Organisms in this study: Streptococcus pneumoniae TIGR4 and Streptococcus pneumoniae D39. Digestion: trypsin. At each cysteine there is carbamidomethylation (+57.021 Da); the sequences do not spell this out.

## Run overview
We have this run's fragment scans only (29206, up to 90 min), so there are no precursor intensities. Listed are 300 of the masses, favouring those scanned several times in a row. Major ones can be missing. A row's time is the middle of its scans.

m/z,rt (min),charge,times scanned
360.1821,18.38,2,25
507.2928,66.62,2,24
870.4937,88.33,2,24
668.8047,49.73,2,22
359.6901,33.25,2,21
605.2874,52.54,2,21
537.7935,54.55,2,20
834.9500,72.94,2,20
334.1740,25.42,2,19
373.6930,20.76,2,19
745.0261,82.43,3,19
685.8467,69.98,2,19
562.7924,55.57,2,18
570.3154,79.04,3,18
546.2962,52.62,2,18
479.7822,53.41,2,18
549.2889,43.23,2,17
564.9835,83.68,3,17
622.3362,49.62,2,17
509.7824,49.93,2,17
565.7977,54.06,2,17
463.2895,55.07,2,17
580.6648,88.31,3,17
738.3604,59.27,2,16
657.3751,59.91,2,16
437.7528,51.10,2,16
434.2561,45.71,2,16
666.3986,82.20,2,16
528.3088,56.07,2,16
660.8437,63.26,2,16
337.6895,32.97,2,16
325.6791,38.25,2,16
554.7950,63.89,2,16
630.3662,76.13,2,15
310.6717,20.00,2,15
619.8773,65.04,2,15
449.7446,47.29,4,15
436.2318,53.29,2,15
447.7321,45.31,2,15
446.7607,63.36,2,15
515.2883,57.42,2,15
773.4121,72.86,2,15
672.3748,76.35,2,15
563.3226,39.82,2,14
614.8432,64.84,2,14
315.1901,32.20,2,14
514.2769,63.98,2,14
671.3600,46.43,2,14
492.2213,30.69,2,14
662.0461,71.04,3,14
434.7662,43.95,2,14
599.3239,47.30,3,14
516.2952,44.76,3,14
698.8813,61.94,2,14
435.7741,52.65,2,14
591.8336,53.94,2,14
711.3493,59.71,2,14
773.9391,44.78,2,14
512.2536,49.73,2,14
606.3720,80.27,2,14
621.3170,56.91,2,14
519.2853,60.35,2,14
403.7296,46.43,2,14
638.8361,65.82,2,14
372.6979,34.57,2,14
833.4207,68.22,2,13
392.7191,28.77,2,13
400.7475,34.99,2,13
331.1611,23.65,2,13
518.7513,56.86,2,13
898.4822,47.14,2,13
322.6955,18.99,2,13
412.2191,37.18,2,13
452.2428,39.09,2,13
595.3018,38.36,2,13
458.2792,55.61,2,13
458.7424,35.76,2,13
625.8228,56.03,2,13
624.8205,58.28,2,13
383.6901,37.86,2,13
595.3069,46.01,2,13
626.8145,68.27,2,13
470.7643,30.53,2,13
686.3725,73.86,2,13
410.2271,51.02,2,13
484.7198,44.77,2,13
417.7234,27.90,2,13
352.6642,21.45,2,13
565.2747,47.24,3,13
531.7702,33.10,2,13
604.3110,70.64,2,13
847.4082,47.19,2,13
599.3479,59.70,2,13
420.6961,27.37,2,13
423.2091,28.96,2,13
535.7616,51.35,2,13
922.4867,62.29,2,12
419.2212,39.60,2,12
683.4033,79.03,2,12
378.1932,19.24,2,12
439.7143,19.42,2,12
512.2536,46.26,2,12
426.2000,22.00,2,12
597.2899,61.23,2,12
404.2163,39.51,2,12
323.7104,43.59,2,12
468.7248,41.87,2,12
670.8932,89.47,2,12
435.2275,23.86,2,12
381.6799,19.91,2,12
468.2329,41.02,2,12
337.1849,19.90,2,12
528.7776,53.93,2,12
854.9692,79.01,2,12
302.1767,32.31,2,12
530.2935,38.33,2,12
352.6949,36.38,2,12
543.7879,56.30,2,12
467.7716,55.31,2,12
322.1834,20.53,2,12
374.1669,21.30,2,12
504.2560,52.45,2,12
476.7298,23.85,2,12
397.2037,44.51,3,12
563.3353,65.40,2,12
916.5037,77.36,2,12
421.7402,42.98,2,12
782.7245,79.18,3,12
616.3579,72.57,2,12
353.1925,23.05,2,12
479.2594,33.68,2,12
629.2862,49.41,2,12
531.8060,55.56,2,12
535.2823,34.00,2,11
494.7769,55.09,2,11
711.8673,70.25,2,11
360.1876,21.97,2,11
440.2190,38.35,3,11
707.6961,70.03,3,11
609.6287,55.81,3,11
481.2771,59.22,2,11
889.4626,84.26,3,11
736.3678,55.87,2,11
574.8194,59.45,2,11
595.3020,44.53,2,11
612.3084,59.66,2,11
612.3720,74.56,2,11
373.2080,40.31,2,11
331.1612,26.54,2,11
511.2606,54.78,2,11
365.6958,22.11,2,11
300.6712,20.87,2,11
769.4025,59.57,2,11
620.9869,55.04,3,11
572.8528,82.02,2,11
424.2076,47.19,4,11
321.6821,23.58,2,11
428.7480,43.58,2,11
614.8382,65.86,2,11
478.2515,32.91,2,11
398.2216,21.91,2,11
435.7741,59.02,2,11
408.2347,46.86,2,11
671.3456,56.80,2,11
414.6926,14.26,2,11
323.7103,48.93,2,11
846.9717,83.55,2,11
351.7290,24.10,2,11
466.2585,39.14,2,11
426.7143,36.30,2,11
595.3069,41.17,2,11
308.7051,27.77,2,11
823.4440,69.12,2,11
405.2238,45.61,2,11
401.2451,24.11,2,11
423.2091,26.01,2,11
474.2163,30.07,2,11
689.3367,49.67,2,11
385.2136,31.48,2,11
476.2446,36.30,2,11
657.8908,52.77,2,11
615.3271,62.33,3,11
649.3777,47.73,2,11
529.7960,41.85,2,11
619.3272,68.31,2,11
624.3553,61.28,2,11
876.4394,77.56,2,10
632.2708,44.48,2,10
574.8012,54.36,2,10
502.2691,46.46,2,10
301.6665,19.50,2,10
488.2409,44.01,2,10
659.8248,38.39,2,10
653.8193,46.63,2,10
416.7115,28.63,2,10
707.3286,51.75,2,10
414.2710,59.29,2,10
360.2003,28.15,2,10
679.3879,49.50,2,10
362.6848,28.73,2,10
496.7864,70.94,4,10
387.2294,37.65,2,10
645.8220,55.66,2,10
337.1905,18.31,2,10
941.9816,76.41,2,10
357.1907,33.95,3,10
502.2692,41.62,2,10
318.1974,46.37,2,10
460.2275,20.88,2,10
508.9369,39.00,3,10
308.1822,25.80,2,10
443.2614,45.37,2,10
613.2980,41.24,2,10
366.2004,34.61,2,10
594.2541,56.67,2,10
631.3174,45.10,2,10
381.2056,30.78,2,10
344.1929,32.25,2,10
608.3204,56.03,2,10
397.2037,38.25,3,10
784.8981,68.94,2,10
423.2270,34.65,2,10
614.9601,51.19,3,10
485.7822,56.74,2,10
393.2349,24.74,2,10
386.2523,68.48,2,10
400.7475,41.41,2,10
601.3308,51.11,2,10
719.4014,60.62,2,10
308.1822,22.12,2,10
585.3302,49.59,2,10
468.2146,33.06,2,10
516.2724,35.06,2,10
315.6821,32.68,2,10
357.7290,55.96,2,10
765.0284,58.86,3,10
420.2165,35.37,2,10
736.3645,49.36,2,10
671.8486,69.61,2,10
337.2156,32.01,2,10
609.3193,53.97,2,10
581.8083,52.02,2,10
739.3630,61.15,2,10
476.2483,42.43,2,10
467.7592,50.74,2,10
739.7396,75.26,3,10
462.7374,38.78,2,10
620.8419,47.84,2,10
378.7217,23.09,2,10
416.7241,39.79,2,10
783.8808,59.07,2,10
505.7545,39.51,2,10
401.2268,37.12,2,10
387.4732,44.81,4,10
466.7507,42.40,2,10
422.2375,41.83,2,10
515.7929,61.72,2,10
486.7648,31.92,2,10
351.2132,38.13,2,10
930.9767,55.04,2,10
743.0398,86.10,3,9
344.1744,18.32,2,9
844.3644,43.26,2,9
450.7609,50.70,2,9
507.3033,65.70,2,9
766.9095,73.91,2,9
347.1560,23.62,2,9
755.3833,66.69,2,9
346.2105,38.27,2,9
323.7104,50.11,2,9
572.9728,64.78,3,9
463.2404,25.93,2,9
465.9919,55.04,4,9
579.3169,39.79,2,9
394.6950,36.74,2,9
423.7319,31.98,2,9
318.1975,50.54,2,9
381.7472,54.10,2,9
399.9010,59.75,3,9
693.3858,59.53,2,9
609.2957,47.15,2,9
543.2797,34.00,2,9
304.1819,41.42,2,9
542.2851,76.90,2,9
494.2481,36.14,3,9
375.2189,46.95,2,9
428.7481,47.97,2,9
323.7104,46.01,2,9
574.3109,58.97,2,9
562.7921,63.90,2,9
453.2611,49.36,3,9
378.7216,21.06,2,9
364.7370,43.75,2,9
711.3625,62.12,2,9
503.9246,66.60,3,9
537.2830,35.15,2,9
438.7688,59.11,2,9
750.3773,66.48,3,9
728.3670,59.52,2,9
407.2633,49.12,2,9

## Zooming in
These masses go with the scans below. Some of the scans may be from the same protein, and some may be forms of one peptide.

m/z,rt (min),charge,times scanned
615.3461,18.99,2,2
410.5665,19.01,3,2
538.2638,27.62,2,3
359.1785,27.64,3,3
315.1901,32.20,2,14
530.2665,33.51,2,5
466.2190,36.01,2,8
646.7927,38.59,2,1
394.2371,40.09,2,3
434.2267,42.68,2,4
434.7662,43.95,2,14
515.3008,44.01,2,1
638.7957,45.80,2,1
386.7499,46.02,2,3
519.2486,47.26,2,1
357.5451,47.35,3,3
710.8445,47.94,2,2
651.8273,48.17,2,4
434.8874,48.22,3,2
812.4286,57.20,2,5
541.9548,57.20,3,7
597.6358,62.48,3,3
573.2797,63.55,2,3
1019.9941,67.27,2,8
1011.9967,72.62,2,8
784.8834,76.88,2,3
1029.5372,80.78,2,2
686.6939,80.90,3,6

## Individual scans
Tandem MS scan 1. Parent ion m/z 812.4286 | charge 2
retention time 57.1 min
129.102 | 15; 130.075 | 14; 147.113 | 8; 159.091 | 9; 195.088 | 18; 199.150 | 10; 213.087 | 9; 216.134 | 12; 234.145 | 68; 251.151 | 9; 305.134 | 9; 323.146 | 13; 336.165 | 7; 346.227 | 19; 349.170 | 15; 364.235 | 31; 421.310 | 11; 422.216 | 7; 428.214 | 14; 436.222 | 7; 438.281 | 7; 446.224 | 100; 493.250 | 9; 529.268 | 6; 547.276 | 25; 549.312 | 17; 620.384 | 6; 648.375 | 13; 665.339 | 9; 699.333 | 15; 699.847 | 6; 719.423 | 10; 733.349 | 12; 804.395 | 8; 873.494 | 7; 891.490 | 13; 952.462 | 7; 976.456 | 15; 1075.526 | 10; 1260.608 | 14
Likeliest peptide: LLHGQVATAWTPDSK
Confidence: secure
Assignments: 129.10 is y1-H2O; 147.11 is y1; 159.09 is imm. W; 195.09 is int(HG); 213.09 is int(PD); 216.13 is y2-H2O; 234.15 is y2; 251.15 is int(LH); 323.15 is int(HGQ); 346.23 is b3-H2O; 349.17 is y3; 364.24 is b3; 422.22 is int(HGQV); 428.21 is y4-H2O; 446.22 is y4; 529.27 is y5-H2O; 547.28 is y5; 549.31 is b5; 620.38 is a6; 648.38 is b6; 699.33 is y13^2+; 719.42 is b7; 733.35 is y6; 804.40 is y7; 873.49 is b9-H2O; 891.49 is b9; 976.46 is y9; 1075.53 is y10; 1260.61 is y12

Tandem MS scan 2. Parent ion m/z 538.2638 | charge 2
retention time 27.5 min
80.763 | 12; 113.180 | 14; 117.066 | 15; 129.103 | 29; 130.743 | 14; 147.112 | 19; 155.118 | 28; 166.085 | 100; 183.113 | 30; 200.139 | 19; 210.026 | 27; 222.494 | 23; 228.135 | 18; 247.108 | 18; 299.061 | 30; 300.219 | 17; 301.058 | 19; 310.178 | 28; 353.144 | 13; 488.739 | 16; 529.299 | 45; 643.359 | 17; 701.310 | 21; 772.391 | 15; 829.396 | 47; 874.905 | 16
Likeliest peptide: VM[+15.9949]GENPERK
Confidence: secure
Assignments: 129.10 is y1-H2O; 147.11 is y1; 183.11 is b2-CH4SO; 247.11 is b2; 488.74 is y8^2+; 529.30 is y4; 643.36 is y5; 772.39 is y6

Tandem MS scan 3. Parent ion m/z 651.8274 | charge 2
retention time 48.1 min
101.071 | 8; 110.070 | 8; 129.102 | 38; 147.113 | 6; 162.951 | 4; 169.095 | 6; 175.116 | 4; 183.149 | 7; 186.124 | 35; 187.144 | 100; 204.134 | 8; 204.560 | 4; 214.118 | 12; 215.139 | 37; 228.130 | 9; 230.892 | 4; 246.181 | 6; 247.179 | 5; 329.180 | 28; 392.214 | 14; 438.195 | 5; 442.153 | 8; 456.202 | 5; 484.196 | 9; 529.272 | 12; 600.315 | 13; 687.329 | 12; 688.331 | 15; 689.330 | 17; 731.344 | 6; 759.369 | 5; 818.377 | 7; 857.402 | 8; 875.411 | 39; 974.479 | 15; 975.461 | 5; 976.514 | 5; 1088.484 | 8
Likeliest peptide: TLNVGSMAHSTGK
Confidence: secure
Assignments: 110.07 is imm. H; 129.10 is y1-H2O; 147.11 is y1; 186.12 is y2-H2O; 187.14 is a2; 204.13 is y2; 214.12 is int(NV); 215.14 is b2; 329.18 is b3; 392.21 is y4; 529.27 is y5; 600.32 is y6; 731.34 is y7; 818.38 is y8; 857.40 is y9-H2O; 875.41 is y9; 974.48 is y10

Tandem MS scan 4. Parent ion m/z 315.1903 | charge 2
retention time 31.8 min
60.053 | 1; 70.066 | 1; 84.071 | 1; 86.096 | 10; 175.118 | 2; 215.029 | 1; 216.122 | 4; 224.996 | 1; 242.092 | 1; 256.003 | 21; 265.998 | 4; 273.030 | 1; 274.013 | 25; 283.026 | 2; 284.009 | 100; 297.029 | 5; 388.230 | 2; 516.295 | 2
Likeliest peptide: unknown

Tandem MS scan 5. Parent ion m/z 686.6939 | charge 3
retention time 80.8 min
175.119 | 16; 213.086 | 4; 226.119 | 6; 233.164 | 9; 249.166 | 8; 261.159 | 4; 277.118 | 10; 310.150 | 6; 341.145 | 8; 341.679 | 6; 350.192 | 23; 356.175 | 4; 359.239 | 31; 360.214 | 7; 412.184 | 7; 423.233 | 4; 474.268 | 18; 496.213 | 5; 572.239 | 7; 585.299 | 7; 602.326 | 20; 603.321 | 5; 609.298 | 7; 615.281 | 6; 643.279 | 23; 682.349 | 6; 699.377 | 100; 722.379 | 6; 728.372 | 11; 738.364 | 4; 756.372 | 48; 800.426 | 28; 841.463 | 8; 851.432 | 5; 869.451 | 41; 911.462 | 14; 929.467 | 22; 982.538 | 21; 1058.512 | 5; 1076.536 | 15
Likeliest peptide: FGETHALILFETPQDALR
Confidence: secure
Assignments: 175.12 is y1; 226.12 is int(PQ); 233.16 is int(LF-CO); 261.16 is int(LF); 277.12 is int(FE); 310.15 is int(THA); 341.15 is int(PQD); 341.68 is y6-NH3^2+; 350.19 is y6^2+; 359.24 is y3; 412.18 is int(PQDA); 423.23 is int(THAL); 474.27 is y4; 585.30 is y5-NH3; 602.33 is y5; 643.28 is b6; 682.35 is y6-NH3; 699.38 is y6; 728.37 is a7; 738.36 is b7-H2O; 756.37 is b7; 800.43 is y7; 869.45 is b8; 911.46 is y8-H2O; 929.47 is y8; 982.54 is b9; 1076.54 is y9

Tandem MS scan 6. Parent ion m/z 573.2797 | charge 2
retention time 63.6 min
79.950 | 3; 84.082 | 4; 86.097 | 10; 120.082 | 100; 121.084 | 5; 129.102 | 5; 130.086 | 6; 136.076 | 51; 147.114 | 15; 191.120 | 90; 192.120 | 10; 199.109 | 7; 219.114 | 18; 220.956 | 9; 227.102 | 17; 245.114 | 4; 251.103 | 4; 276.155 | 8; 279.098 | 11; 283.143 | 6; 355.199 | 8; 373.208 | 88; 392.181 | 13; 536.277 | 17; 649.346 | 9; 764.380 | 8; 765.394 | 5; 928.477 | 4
Likeliest peptide: AFYDLYPEK
Confidence: secure
Assignments: 84.08 is imm. K-NH3; 86.10 is imm. L/I; 120.08 is imm. F; 121.08 is imm. F iso1; 129.10 is y1-H2O; 130.09 is y1-NH3; 136.08 is imm. Y; 147.11 is y1; 191.12 is a2; 199.11 is int(PE-CO); 219.11 is b2; 227.10 is int(PE); 251.10 is int(YD-CO); 276.16 is y2; 279.10 is int(YD); 355.20 is y3-H2O; 373.21 is y3; 392.18 is int(YDL); 536.28 is y4; 649.35 is y5; 764.38 is y6

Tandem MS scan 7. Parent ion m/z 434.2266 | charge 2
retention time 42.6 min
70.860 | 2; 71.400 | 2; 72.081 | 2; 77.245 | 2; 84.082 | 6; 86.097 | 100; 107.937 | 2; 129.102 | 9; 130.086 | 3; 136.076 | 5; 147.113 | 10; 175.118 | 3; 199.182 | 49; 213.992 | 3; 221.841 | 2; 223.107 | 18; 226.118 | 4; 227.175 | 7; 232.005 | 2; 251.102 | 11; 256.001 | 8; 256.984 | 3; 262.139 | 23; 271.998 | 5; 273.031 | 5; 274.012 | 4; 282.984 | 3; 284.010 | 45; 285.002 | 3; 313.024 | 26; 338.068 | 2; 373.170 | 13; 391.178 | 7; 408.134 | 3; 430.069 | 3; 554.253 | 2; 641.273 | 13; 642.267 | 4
Likeliest peptide: LLSYEDK
Confidence: secure
Assignments: 84.08 is imm. K-NH3; 86.10 is imm. L/I; 129.10 is y1-H2O; 130.09 is y1-NH3; 136.08 is imm. Y; 147.11 is y1; 199.18 is a2; 223.11 is int(SY-CO); 227.18 is b2; 251.10 is int(SY); 262.14 is y2; 373.17 is y3-H2O; 391.18 is y3; 554.25 is y4; 641.27 is y5

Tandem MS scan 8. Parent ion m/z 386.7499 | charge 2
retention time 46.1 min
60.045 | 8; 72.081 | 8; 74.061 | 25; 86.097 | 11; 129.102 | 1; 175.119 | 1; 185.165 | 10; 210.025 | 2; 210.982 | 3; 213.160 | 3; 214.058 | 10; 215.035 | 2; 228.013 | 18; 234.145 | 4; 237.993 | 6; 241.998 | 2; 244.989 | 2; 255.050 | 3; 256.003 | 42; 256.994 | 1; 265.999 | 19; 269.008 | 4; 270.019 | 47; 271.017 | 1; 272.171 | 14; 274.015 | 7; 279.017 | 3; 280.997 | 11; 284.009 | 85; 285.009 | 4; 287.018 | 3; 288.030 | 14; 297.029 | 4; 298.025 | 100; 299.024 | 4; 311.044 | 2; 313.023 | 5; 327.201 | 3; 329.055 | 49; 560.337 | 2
Likeliest peptide: VIVNISK
Confidence: favoured
Assignments: 60.05 is imm. S; 72.08 is imm. V; 86.10 is imm. L/I; 129.10 is y1-H2O; 185.17 is a2; 213.16 is b2; 234.15 is y2; 560.34 is y5

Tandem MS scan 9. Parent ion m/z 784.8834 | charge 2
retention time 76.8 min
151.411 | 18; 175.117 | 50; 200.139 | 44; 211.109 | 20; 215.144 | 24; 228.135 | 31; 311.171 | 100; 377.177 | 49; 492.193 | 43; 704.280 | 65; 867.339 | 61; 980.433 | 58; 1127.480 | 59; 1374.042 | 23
Likeliest peptide: NLTLFLYPDDSDR
Confidence: secure
Assignments: 175.12 is y1; 200.14 is a2; 211.11 is b2-NH3; 228.14 is b2; 311.17 is b3-H2O; 377.18 is y3; 492.19 is y4; 704.28 is y6; 867.34 is y7; 980.43 is y8; 1127.48 is y9

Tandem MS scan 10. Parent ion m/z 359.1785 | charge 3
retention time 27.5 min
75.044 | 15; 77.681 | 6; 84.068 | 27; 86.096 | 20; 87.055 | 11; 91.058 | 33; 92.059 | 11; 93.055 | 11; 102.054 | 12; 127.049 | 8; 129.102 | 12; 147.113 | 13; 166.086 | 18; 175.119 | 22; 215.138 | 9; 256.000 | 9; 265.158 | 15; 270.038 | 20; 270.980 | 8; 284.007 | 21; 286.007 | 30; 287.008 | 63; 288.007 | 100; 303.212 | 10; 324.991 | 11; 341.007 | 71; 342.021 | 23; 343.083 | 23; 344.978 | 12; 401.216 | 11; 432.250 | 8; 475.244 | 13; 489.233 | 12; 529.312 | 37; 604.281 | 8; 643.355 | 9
Same neutral mass as scan 2, at another charge and at about the same time. Recurring here: that scan's y1, y4 and y5.
Likeliest peptide: VM[+15.9949]GENPERK
Confidence: probable
Assignments: 87.06 is imm. N; 102.05 is imm. E; 129.10 is y1-H2O; 147.11 is y1; 265.16 is y4^2+; 303.21 is y2; 432.25 is y3; 529.31 is y4; 643.36 is y5

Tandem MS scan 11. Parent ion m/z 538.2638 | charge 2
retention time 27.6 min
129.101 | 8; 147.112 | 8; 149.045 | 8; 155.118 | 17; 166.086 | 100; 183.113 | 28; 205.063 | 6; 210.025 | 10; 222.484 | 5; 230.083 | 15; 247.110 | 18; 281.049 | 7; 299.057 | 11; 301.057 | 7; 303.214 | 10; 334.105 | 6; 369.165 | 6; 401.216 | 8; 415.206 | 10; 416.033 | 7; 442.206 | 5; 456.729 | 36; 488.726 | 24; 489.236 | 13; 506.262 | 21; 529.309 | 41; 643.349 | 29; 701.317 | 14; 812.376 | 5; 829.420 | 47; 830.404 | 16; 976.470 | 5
Same precursor as scan 2 and at about the same time. The peaks in common include scan 2's b2, y1, y4 and y5.
Likeliest peptide: VM[+15.9949]GENPERK
Confidence: secure
Assignments: 129.10 is y1-H2O; 147.11 is y1; 183.11 is b2-CH4SO; 247.11 is b2; 303.21 is y2; 334.11 is int(M[+15.9949]GE); 415.21 is y7^2+; 456.73 is y8-CH4SO^2+; 488.73 is y8^2+; 506.26 is p-CH4SO^2+; 529.31 is y4; 643.35 is y5; 812.38 is y7-NH3; 829.42 is y7; 976.47 is y8

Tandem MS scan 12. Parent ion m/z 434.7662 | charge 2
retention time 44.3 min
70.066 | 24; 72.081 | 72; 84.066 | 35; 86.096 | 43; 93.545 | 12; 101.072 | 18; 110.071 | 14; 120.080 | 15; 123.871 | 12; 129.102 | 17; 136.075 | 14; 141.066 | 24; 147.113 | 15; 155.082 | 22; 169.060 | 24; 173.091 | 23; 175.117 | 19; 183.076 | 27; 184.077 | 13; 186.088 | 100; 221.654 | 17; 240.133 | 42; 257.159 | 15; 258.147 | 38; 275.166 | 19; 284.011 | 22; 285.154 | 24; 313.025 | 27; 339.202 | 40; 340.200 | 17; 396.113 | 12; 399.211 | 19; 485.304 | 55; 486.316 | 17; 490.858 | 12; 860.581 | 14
Likeliest peptide: ANVVPIQK
Confidence: secure
Assignments: 70.07 is imm. P; 72.08 is imm. V; 86.10 is imm. L/I; 129.10 is y1-H2O; 147.11 is y1; 169.06 is b2-NH3; 186.09 is b2; 257.16 is a3; 258.15 is y2-NH3; 275.17 is y2; 285.15 is b3; 339.20 is int(PIQ); 485.30 is y4

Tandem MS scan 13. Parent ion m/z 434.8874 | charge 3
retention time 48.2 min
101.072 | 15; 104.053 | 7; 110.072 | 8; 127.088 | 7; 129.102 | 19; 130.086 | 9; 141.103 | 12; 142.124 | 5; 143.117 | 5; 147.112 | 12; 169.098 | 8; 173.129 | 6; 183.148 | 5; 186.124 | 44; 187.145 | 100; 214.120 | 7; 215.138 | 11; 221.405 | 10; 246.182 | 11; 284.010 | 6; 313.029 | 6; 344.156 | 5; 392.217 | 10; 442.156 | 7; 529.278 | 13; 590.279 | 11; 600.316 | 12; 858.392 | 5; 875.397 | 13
The same neutral mass as scan 3, in a different charge state and at about the same time. The peaks in common include scan 3's b2, y1, y4, y5, y6 and y9.
Likeliest peptide: TLNVGSMAHSTGK
Confidence: secure
Assignments: 104.05 is imm. M; 110.07 is imm. H; 129.10 is y1-H2O; 130.09 is y1-NH3; 147.11 is y1; 186.12 is y2-H2O; 187.15 is a2; 214.12 is int(NV); 215.14 is b2; 392.22 is y4; 529.28 is y5; 600.32 is y6; 858.39 is y9-NH3; 875.40 is y9

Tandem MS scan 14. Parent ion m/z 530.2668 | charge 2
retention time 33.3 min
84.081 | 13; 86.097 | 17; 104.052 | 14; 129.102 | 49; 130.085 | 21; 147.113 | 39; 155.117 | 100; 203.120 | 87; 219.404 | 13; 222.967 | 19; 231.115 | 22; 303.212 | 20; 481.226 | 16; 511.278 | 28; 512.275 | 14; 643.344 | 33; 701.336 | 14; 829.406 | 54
Relative to scan 2, this peptide measures about 15.99 Da lighter. Shared peaks include scan 2's y1 and y5. Moved by the same mass: scan 2's b2 to 231.12.
Likeliest peptide: VMGENPERK
Confidence: secure
Assignments: 84.08 is imm. K-NH3; 104.05 is imm. M; 129.10 is y1-H2O; 130.09 is y1-NH3; 147.11 is y1; 203.12 is a2; 231.12 is b2; 303.21 is y2; 512.28 is y4-NH3; 643.34 is y5; 829.41 is y7

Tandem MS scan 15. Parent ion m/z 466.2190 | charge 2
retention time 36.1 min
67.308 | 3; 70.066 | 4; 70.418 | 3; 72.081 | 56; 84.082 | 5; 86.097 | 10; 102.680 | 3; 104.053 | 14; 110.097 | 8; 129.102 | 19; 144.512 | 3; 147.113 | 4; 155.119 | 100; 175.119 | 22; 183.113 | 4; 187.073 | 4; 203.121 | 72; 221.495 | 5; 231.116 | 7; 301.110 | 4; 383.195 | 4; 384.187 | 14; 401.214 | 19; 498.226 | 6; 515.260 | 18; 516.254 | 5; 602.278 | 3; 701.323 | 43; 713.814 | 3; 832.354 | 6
Relative to scan 14, this peptide measures about 128.10 Da lighter. The peaks in common include scan 14's b2. Shifted by that mass: that scan's y2 to 175.12 (y1 here), y5 to 515.26 (y4 here), y7 to 701.32 (y6 here).
Likeliest peptide: VMGENPER
Confidence: secure
Assignments: 70.07 is imm. P; 72.08 is imm. V; 104.05 is imm. M; 175.12 is y1; 187.07 is int(GE); 203.12 is a2; 231.12 is b2; 384.19 is y3-NH3; 401.21 is y3; 498.23 is y4-NH3; 515.26 is y4; 701.32 is y6; 832.35 is y7

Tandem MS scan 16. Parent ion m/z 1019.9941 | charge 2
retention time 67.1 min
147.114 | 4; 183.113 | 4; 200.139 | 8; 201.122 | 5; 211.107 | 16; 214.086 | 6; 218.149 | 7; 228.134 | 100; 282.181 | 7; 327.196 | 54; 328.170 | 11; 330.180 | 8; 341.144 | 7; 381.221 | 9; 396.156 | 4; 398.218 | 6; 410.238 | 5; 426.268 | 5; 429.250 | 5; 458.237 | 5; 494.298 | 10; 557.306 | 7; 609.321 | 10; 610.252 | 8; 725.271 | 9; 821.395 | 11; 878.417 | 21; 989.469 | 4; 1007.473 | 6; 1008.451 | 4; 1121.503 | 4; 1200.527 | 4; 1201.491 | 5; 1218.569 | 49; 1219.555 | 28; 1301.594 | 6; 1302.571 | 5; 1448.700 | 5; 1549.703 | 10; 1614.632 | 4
Likeliest peptide: VQVVTFM[+15.9949]PNEGPDDLYAK
Confidence: secure
Assignments: 147.11 is y1; 200.14 is a2; 201.12 is y2-NH3; 211.11 is b2-NH3; 218.15 is y2; 228.13 is b2; 327.20 is b3; 341.14 is int(PNE); 396.16 is int(TFM[+15.9949]); 426.27 is b4; 494.30 is y4; 609.32 is y5; 821.40 is y7; 878.42 is y8; 989.47 is y9-H2O; 1007.47 is y9; 1121.50 is y10; 1200.53 is y11-H2O; 1218.57 is b11; 1301.59 is y12-CH4SO; 1549.70 is y14-CH4SO

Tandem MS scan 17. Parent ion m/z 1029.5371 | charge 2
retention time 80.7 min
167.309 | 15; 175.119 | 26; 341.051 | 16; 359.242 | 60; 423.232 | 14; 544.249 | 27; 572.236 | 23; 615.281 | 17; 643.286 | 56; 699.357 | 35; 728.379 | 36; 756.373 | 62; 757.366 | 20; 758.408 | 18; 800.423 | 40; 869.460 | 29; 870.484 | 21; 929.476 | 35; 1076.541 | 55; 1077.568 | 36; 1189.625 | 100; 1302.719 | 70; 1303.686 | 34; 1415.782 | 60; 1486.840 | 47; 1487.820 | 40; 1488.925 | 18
The same neutral mass as scan 5, at another charge and at about the same time. Shared peaks include scan 5's b6, b7, b8, y1, y3, y7, y8 and y9.
Likeliest peptide: FGETHALILFETPQDALR
Confidence: secure
Assignments: 175.12 is y1; 359.24 is y3; 572.24 is b5; 643.29 is b6; 728.38 is a7; 756.37 is b7; 800.42 is y7; 869.46 is b8; 929.48 is y8; 1076.54 is y9; 1189.63 is y10; 1302.72 is y11; 1415.78 is y12; 1486.84 is y13

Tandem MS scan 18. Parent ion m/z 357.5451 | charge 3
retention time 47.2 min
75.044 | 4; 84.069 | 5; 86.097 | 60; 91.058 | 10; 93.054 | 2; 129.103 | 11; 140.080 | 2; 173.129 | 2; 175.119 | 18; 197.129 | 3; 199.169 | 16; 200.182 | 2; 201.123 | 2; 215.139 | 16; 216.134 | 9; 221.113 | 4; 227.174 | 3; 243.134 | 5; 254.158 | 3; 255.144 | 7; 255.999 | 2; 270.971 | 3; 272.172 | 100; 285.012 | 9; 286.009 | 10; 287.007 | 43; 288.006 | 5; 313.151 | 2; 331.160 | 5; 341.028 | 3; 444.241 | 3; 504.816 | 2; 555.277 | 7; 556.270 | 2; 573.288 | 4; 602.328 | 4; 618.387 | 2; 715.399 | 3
Likeliest peptide: LIEISKDPR
Confidence: probable
Assignments: 86.10 is imm. L/I; 173.13 is int(IS-CO); 175.12 is y1; 201.12 is int(IS); 215.14 is int(IE-CO); 216.13 is int(SK); 227.17 is b2; 243.13 is int(IE); 255.14 is y2-NH3; 272.17 is y2; 313.15 is int(SKD-H2O); 331.16 is int(SKD); 602.33 is y5; 715.40 is y6

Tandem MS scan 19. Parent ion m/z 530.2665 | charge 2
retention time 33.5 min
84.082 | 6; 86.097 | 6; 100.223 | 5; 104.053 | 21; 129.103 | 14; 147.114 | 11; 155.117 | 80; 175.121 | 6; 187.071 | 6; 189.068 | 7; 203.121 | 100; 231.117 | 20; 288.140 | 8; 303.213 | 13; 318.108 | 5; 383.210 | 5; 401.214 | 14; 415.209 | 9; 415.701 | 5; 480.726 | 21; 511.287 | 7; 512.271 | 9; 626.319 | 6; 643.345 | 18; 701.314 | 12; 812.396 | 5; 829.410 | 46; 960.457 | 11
Same precursor as scan 14 and at about the same time. Shared peaks include that scan's b2, y1, y2, y5 and y7.
Likeliest peptide: VMGENPERK
Confidence: secure
Assignments: 84.08 is imm. K-NH3; 104.05 is imm. M; 129.10 is y1-H2O; 147.11 is y1; 187.07 is int(GE); 189.07 is int(MG); 203.12 is a2; 231.12 is b2; 288.14 is b3; 303.21 is y2; 415.21 is y7^2+; 480.73 is y8^2+; 626.32 is y5-NH3; 643.35 is y5; 812.40 is y7-NH3; 829.41 is y7; 960.46 is y8

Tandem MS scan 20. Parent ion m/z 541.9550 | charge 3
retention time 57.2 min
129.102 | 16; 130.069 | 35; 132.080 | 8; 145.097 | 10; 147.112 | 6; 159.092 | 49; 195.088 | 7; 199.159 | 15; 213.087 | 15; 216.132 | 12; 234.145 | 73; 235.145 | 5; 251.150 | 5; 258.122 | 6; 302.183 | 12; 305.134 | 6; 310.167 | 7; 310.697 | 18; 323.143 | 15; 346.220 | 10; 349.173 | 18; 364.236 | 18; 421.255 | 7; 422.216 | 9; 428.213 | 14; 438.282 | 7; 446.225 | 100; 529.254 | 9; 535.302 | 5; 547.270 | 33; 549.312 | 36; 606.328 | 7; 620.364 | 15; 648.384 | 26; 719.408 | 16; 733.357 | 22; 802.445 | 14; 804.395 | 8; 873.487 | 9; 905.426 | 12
Same neutral mass as scan 1, in a different charge state and at about the same time. The peaks in common include scan 1's b7, y1, y2, y3, y4, y5, y6 and y7.
Likeliest peptide: LLHGQVATAWTPDSK
Confidence: secure
Assignments: 129.10 is y1-H2O; 147.11 is y1; 159.09 is imm. W; 195.09 is int(HG); 213.09 is int(PD); 216.13 is y2-H2O; 234.15 is y2; 235.15 is y2 iso1; 251.15 is int(LH); 258.12 is int(AW); 346.22 is b3-H2O; 349.17 is y3; 364.24 is b3; 421.26 is b4; 422.22 is int(HGQV); 428.21 is y4-H2O; 446.23 is y4; 529.25 is y5-H2O; 547.27 is y5; 549.31 is b5; 648.38 is b6; 719.41 is b7; 733.36 is y6; 802.45 is b8-H2O; 804.40 is y7; 873.49 is b9-H2O; 905.43 is y8

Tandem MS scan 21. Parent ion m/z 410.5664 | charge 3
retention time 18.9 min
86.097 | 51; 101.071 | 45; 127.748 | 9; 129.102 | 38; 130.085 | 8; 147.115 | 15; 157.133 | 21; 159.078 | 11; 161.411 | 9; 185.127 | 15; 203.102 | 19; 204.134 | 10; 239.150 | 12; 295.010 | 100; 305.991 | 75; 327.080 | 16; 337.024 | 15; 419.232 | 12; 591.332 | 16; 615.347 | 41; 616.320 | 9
Likeliest peptide: LASSQKPVNTGK
Confidence: probable
Assignments: 86.10 is imm. L/I; 101.07 is imm. Q; 129.10 is y1-H2O; 130.09 is y1-NH3; 147.12 is y1; 157.13 is a2; 185.13 is b2; 204.13 is y2; 419.23 is y4; 615.35 is b6

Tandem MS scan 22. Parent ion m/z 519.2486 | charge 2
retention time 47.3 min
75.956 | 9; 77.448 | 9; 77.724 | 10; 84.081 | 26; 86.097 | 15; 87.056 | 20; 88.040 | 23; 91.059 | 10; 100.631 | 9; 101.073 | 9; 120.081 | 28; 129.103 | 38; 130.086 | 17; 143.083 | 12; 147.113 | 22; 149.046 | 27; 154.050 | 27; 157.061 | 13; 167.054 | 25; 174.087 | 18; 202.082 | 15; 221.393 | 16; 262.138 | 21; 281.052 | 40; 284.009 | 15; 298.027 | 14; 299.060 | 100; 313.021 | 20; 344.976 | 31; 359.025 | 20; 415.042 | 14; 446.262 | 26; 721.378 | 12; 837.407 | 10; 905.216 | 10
Likeliest peptide: NSDFQALDK
Confidence: secure
Assignments: 84.08 is imm. K-NH3; 86.10 is imm. L/I; 87.06 is a1; 88.04 is imm. D; 120.08 is imm. F; 129.10 is y1-H2O; 130.09 is y1-NH3; 147.11 is y1; 174.09 is a2; 202.08 is b2; 262.14 is y2; 446.26 is y4; 721.38 is y6

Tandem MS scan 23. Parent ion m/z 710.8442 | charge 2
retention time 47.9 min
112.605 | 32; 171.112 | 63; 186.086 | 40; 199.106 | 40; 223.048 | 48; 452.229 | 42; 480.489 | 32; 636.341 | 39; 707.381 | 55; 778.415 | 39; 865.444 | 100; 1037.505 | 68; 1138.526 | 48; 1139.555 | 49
Likeliest peptide: ANPTGDSAAAIYNR
Confidence: secure
Assignments: 171.11 is int(PT-CO); 186.09 is b2; 199.11 is int(PT); 452.23 is y3; 636.34 is y5; 707.38 is y6; 778.42 is y7; 865.44 is y8; 1037.51 is y10; 1138.53 is y11

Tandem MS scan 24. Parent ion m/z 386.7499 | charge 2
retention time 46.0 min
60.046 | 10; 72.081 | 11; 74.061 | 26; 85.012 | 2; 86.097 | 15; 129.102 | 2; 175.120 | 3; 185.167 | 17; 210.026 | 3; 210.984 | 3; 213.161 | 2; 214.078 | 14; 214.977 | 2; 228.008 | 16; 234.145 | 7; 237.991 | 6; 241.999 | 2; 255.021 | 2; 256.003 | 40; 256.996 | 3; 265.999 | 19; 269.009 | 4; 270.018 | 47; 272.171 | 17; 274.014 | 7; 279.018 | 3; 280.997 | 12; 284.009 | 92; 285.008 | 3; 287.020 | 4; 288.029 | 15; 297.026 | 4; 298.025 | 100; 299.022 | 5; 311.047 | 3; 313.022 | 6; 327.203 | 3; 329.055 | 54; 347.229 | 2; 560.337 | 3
Likeliest peptide: VIVNISK
Confidence: probable
Assignments: 60.05 is imm. S; 72.08 is imm. V; 86.10 is imm. L/I; 129.10 is y1-H2O; 185.17 is a2; 213.16 is b2; 234.15 is y2; 347.23 is y3; 560.34 is y5

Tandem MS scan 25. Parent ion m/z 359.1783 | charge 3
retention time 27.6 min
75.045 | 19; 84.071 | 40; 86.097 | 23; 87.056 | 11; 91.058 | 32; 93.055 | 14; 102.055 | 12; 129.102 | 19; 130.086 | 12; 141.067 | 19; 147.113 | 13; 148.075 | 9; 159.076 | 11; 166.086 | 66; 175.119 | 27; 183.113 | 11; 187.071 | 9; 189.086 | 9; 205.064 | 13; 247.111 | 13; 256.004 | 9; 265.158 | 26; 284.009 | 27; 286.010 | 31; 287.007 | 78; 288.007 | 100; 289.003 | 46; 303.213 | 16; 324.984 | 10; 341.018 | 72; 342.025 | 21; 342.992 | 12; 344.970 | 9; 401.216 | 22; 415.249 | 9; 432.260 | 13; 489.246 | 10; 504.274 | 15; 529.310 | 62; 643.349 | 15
Same neutral mass as scan 2, at another charge and at about the same time. Recurring here: that scan's b2, y1, y4 and y5.
Likeliest peptide: VM[+15.9949]GENPERK
Confidence: secure
Assignments: 87.06 is imm. N; 102.06 is imm. E; 129.10 is y1-H2O; 130.09 is y1-NH3; 147.11 is y1; 183.11 is b2-CH4SO; 247.11 is b2; 265.16 is y4^2+; 303.21 is y2; 432.26 is y3; 529.31 is y4; 643.35 is y5

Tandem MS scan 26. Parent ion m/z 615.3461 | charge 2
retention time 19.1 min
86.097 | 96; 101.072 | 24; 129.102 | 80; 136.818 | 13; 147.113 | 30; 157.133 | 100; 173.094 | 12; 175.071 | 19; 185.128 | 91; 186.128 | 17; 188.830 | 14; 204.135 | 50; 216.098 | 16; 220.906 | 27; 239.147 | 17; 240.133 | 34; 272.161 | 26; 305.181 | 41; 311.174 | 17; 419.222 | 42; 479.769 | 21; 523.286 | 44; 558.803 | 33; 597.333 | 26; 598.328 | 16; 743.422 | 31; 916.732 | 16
Same neutral mass as scan 21, in a different charge state and at about the same time. Shared peaks include scan 21's b2, y1, y2 and y4.
Likeliest peptide: LASSQKPVNTGK
Confidence: secure
Assignments: 86.10 is imm. L/I; 101.07 is imm. Q; 129.10 is y1-H2O; 147.11 is y1; 157.13 is a2; 175.07 is int(SS); 185.13 is b2; 204.14 is y2; 216.10 is int(SQ); 272.16 is b3; 305.18 is y3; 311.17 is int(PVN); 419.22 is y4; 479.77 is y9^2+; 523.29 is y10^2+; 558.80 is y11^2+; 597.33 is b6-H2O

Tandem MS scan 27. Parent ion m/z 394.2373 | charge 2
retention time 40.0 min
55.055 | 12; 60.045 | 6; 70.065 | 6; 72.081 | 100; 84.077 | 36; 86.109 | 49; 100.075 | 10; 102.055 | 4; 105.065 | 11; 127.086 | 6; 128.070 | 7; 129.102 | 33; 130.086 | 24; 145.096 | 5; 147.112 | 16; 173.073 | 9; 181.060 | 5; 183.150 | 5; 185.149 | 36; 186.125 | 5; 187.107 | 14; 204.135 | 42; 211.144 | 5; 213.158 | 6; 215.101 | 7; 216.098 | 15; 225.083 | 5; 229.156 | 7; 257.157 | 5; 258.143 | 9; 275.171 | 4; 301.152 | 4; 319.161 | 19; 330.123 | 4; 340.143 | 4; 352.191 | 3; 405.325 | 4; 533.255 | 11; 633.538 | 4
Likeliest peptide: KELAAAGK
Confidence: uncertain
Assignments: 102.06 is imm. E; 129.10 is y1-H2O; 130.09 is y1-NH3; 147.11 is y1; 186.13 is y2-H2O; 187.11 is y2-NH3; 204.14 is y2; 257.16 is b5^2+; 258.14 is b2; 275.17 is y3

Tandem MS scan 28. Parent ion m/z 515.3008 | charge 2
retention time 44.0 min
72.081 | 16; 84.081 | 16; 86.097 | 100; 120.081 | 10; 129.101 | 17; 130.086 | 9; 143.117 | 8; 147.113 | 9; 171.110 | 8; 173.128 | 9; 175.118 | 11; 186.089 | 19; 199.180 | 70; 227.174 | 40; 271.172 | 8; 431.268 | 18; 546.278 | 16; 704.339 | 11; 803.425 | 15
Likeliest peptide: IIVASDNVAK
Confidence: probable
Assignments: 72.08 is imm. V; 84.08 is imm. K-NH3; 86.10 is imm. L/I; 129.10 is y1-H2O; 130.09 is y1-NH3; 147.11 is y1; 199.18 is a2; 227.17 is b2; 431.27 is y4; 546.28 is y5; 803.43 is y8

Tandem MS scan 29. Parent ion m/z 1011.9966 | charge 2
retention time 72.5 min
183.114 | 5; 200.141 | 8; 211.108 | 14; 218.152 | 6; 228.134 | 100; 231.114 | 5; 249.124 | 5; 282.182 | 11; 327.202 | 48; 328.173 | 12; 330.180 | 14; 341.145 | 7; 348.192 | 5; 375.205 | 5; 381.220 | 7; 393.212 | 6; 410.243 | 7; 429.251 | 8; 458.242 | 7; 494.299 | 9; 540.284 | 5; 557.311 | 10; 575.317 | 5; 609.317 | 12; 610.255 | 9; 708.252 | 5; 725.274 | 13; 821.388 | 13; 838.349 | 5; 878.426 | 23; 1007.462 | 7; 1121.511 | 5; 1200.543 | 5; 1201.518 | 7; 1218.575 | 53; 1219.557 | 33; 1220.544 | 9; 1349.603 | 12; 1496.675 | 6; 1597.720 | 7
Compared with scan 16, the neutral mass is about 16.00 Da lighter. The peaks in common include that scan's b2, b3, y2, y4, y5, y8, y9 and y10.
Likeliest peptide: VQVVTFMPNEGPDDLYAK
Confidence: secure
Assignments: 200.14 is a2; 211.11 is b2-NH3; 218.15 is y2; 228.13 is b2; 231.11 is int(TF-H2O); 249.12 is int(TF); 327.20 is b3; 330.18 is int(VTF-H2O); 341.15 is int(PNE); 348.19 is int(VTF); 381.22 is y3; 494.30 is y4; 609.32 is y5; 878.43 is y8; 1007.46 is y9; 1121.51 is y10; 1200.54 is y11-H2O; 1201.52 is y11-NH3; 1218.58 is y11; 1349.60 is y12; 1496.68 is y13; 1597.72 is y14

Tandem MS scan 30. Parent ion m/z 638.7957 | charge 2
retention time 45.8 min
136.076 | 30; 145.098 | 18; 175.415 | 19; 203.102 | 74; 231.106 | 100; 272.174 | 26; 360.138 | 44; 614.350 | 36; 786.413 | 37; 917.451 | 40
Likeliest peptide: TEEMGDTIQPR
Confidence: probable
Assignments: 203.10 is a2; 272.17 is y2; 360.14 is b3; 614.35 is y5; 786.41 is y7; 917.45 is y8

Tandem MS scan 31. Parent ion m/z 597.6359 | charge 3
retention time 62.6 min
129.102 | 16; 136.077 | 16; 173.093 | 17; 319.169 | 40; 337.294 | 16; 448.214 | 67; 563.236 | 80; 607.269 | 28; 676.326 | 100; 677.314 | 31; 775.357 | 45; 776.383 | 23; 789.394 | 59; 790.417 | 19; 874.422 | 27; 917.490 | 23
Likeliest peptide: AEYKDPAVQIIDESGR
Confidence: probable
Assignments: 136.08 is imm. Y; 173.09 is a2; 319.17 is y3; 448.21 is y4; 563.24 is y5; 607.27 is b5; 676.33 is y6; 775.36 is b7; 789.39 is y7; 874.42 is b8

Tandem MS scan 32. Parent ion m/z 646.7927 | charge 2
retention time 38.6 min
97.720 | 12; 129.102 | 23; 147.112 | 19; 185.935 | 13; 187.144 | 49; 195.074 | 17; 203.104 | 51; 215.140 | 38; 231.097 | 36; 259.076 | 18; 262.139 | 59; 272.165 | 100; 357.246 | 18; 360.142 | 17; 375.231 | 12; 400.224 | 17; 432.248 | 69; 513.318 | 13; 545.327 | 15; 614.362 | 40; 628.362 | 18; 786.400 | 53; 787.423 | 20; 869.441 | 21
Relative to scan 30, this peptide measures about 15.99 Da heavier. The peaks in common include scan 30's b3, y5 and y7.
Likeliest peptide: TEEM[+15.9949]GDTIQPR
Confidence: secure
Assignments: 203.10 is a2; 231.10 is b2; 360.14 is b3; 400.22 is y3; 513.32 is y4; 614.36 is y5; 786.40 is y7; 869.44 is y8-CH4SO

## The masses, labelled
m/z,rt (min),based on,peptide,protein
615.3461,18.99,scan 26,LASSQKPVNTGK,malP
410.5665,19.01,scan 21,LASSQKPVNTGK,malP
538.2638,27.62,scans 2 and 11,VM[+15.9949]GENPERK,manL
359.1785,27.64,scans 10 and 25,VM[+15.9949]GENPERK,manL
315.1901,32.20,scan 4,unlabelled,-
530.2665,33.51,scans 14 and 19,VMGENPERK,manL
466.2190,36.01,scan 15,VMGENPER,manL
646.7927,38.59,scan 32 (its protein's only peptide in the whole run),TEEM[+15.9949]GDTIQPR,murM/fibA (rests on one peptide)
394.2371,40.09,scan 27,KELAAAGK (uncertain),"malP, if the peptide is right"
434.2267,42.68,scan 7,LLSYEDK,malP
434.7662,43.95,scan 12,ANVVPIQK,manL
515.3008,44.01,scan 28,IIVASDNVAK,manL
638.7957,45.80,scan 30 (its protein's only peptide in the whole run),TEEMGDTIQPR,murM/fibA (rests on one peptide)
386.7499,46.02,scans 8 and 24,VIVNISK,malP
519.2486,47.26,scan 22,NSDFQALDK,phpA
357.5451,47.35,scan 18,LIEISKDPR,manL
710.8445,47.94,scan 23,ANPTGDSAAAIYNR,phpA
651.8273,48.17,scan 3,TLNVGSMAHSTGK,manL
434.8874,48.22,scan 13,TLNVGSMAHSTGK,manL
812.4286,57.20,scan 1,LLHGQVATAWTPDSK,manL
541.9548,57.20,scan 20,LLHGQVATAWTPDSK,manL
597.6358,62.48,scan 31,AEYKDPAVQIIDESGR,malP
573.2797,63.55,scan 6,AFYDLYPEK,malP
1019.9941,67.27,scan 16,VQVVTFM[+15.9949]PNEGPDDLYAK,manL
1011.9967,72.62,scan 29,VQVVTFMPNEGPDDLYAK,manL
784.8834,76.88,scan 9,NLTLFLYPDDSDR,malP
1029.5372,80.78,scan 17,FGETHALILFETPQDALR,manL
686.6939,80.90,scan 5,FGETHALILFETPQDALR,manL

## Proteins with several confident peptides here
- Scans 1, 2, 3, 5, 10, 11, 12, 13, 14, 15, 16, 17, 18, 19, 20, 25, 28 and 29: 9 peptides of PTS system mannose-specific EIIAB component (manL, A0A0H2ZLY8). These scans cover residues 31-48, 80-88, 178-192, 196-205, 223-257 and 267-279 of its 329 residues.
- Scans 6, 7, 9, 21, 24, 26 and 31: 6 peptides of Maltodextrin phosphorylase (malP, P29849). These scans cover residues 34-45, 218-230, 347-362, 394-402, 445-451 and 725-731 of its 752 residues. Scans 8 and 27 may belong here too.
- Scans 22 and 23: 2 peptides of Pneumococcal histidine triad protein A (phpA, A0A0H2ZRF0). These scans cover residues 481-489 and 609-622 of its 816 residues.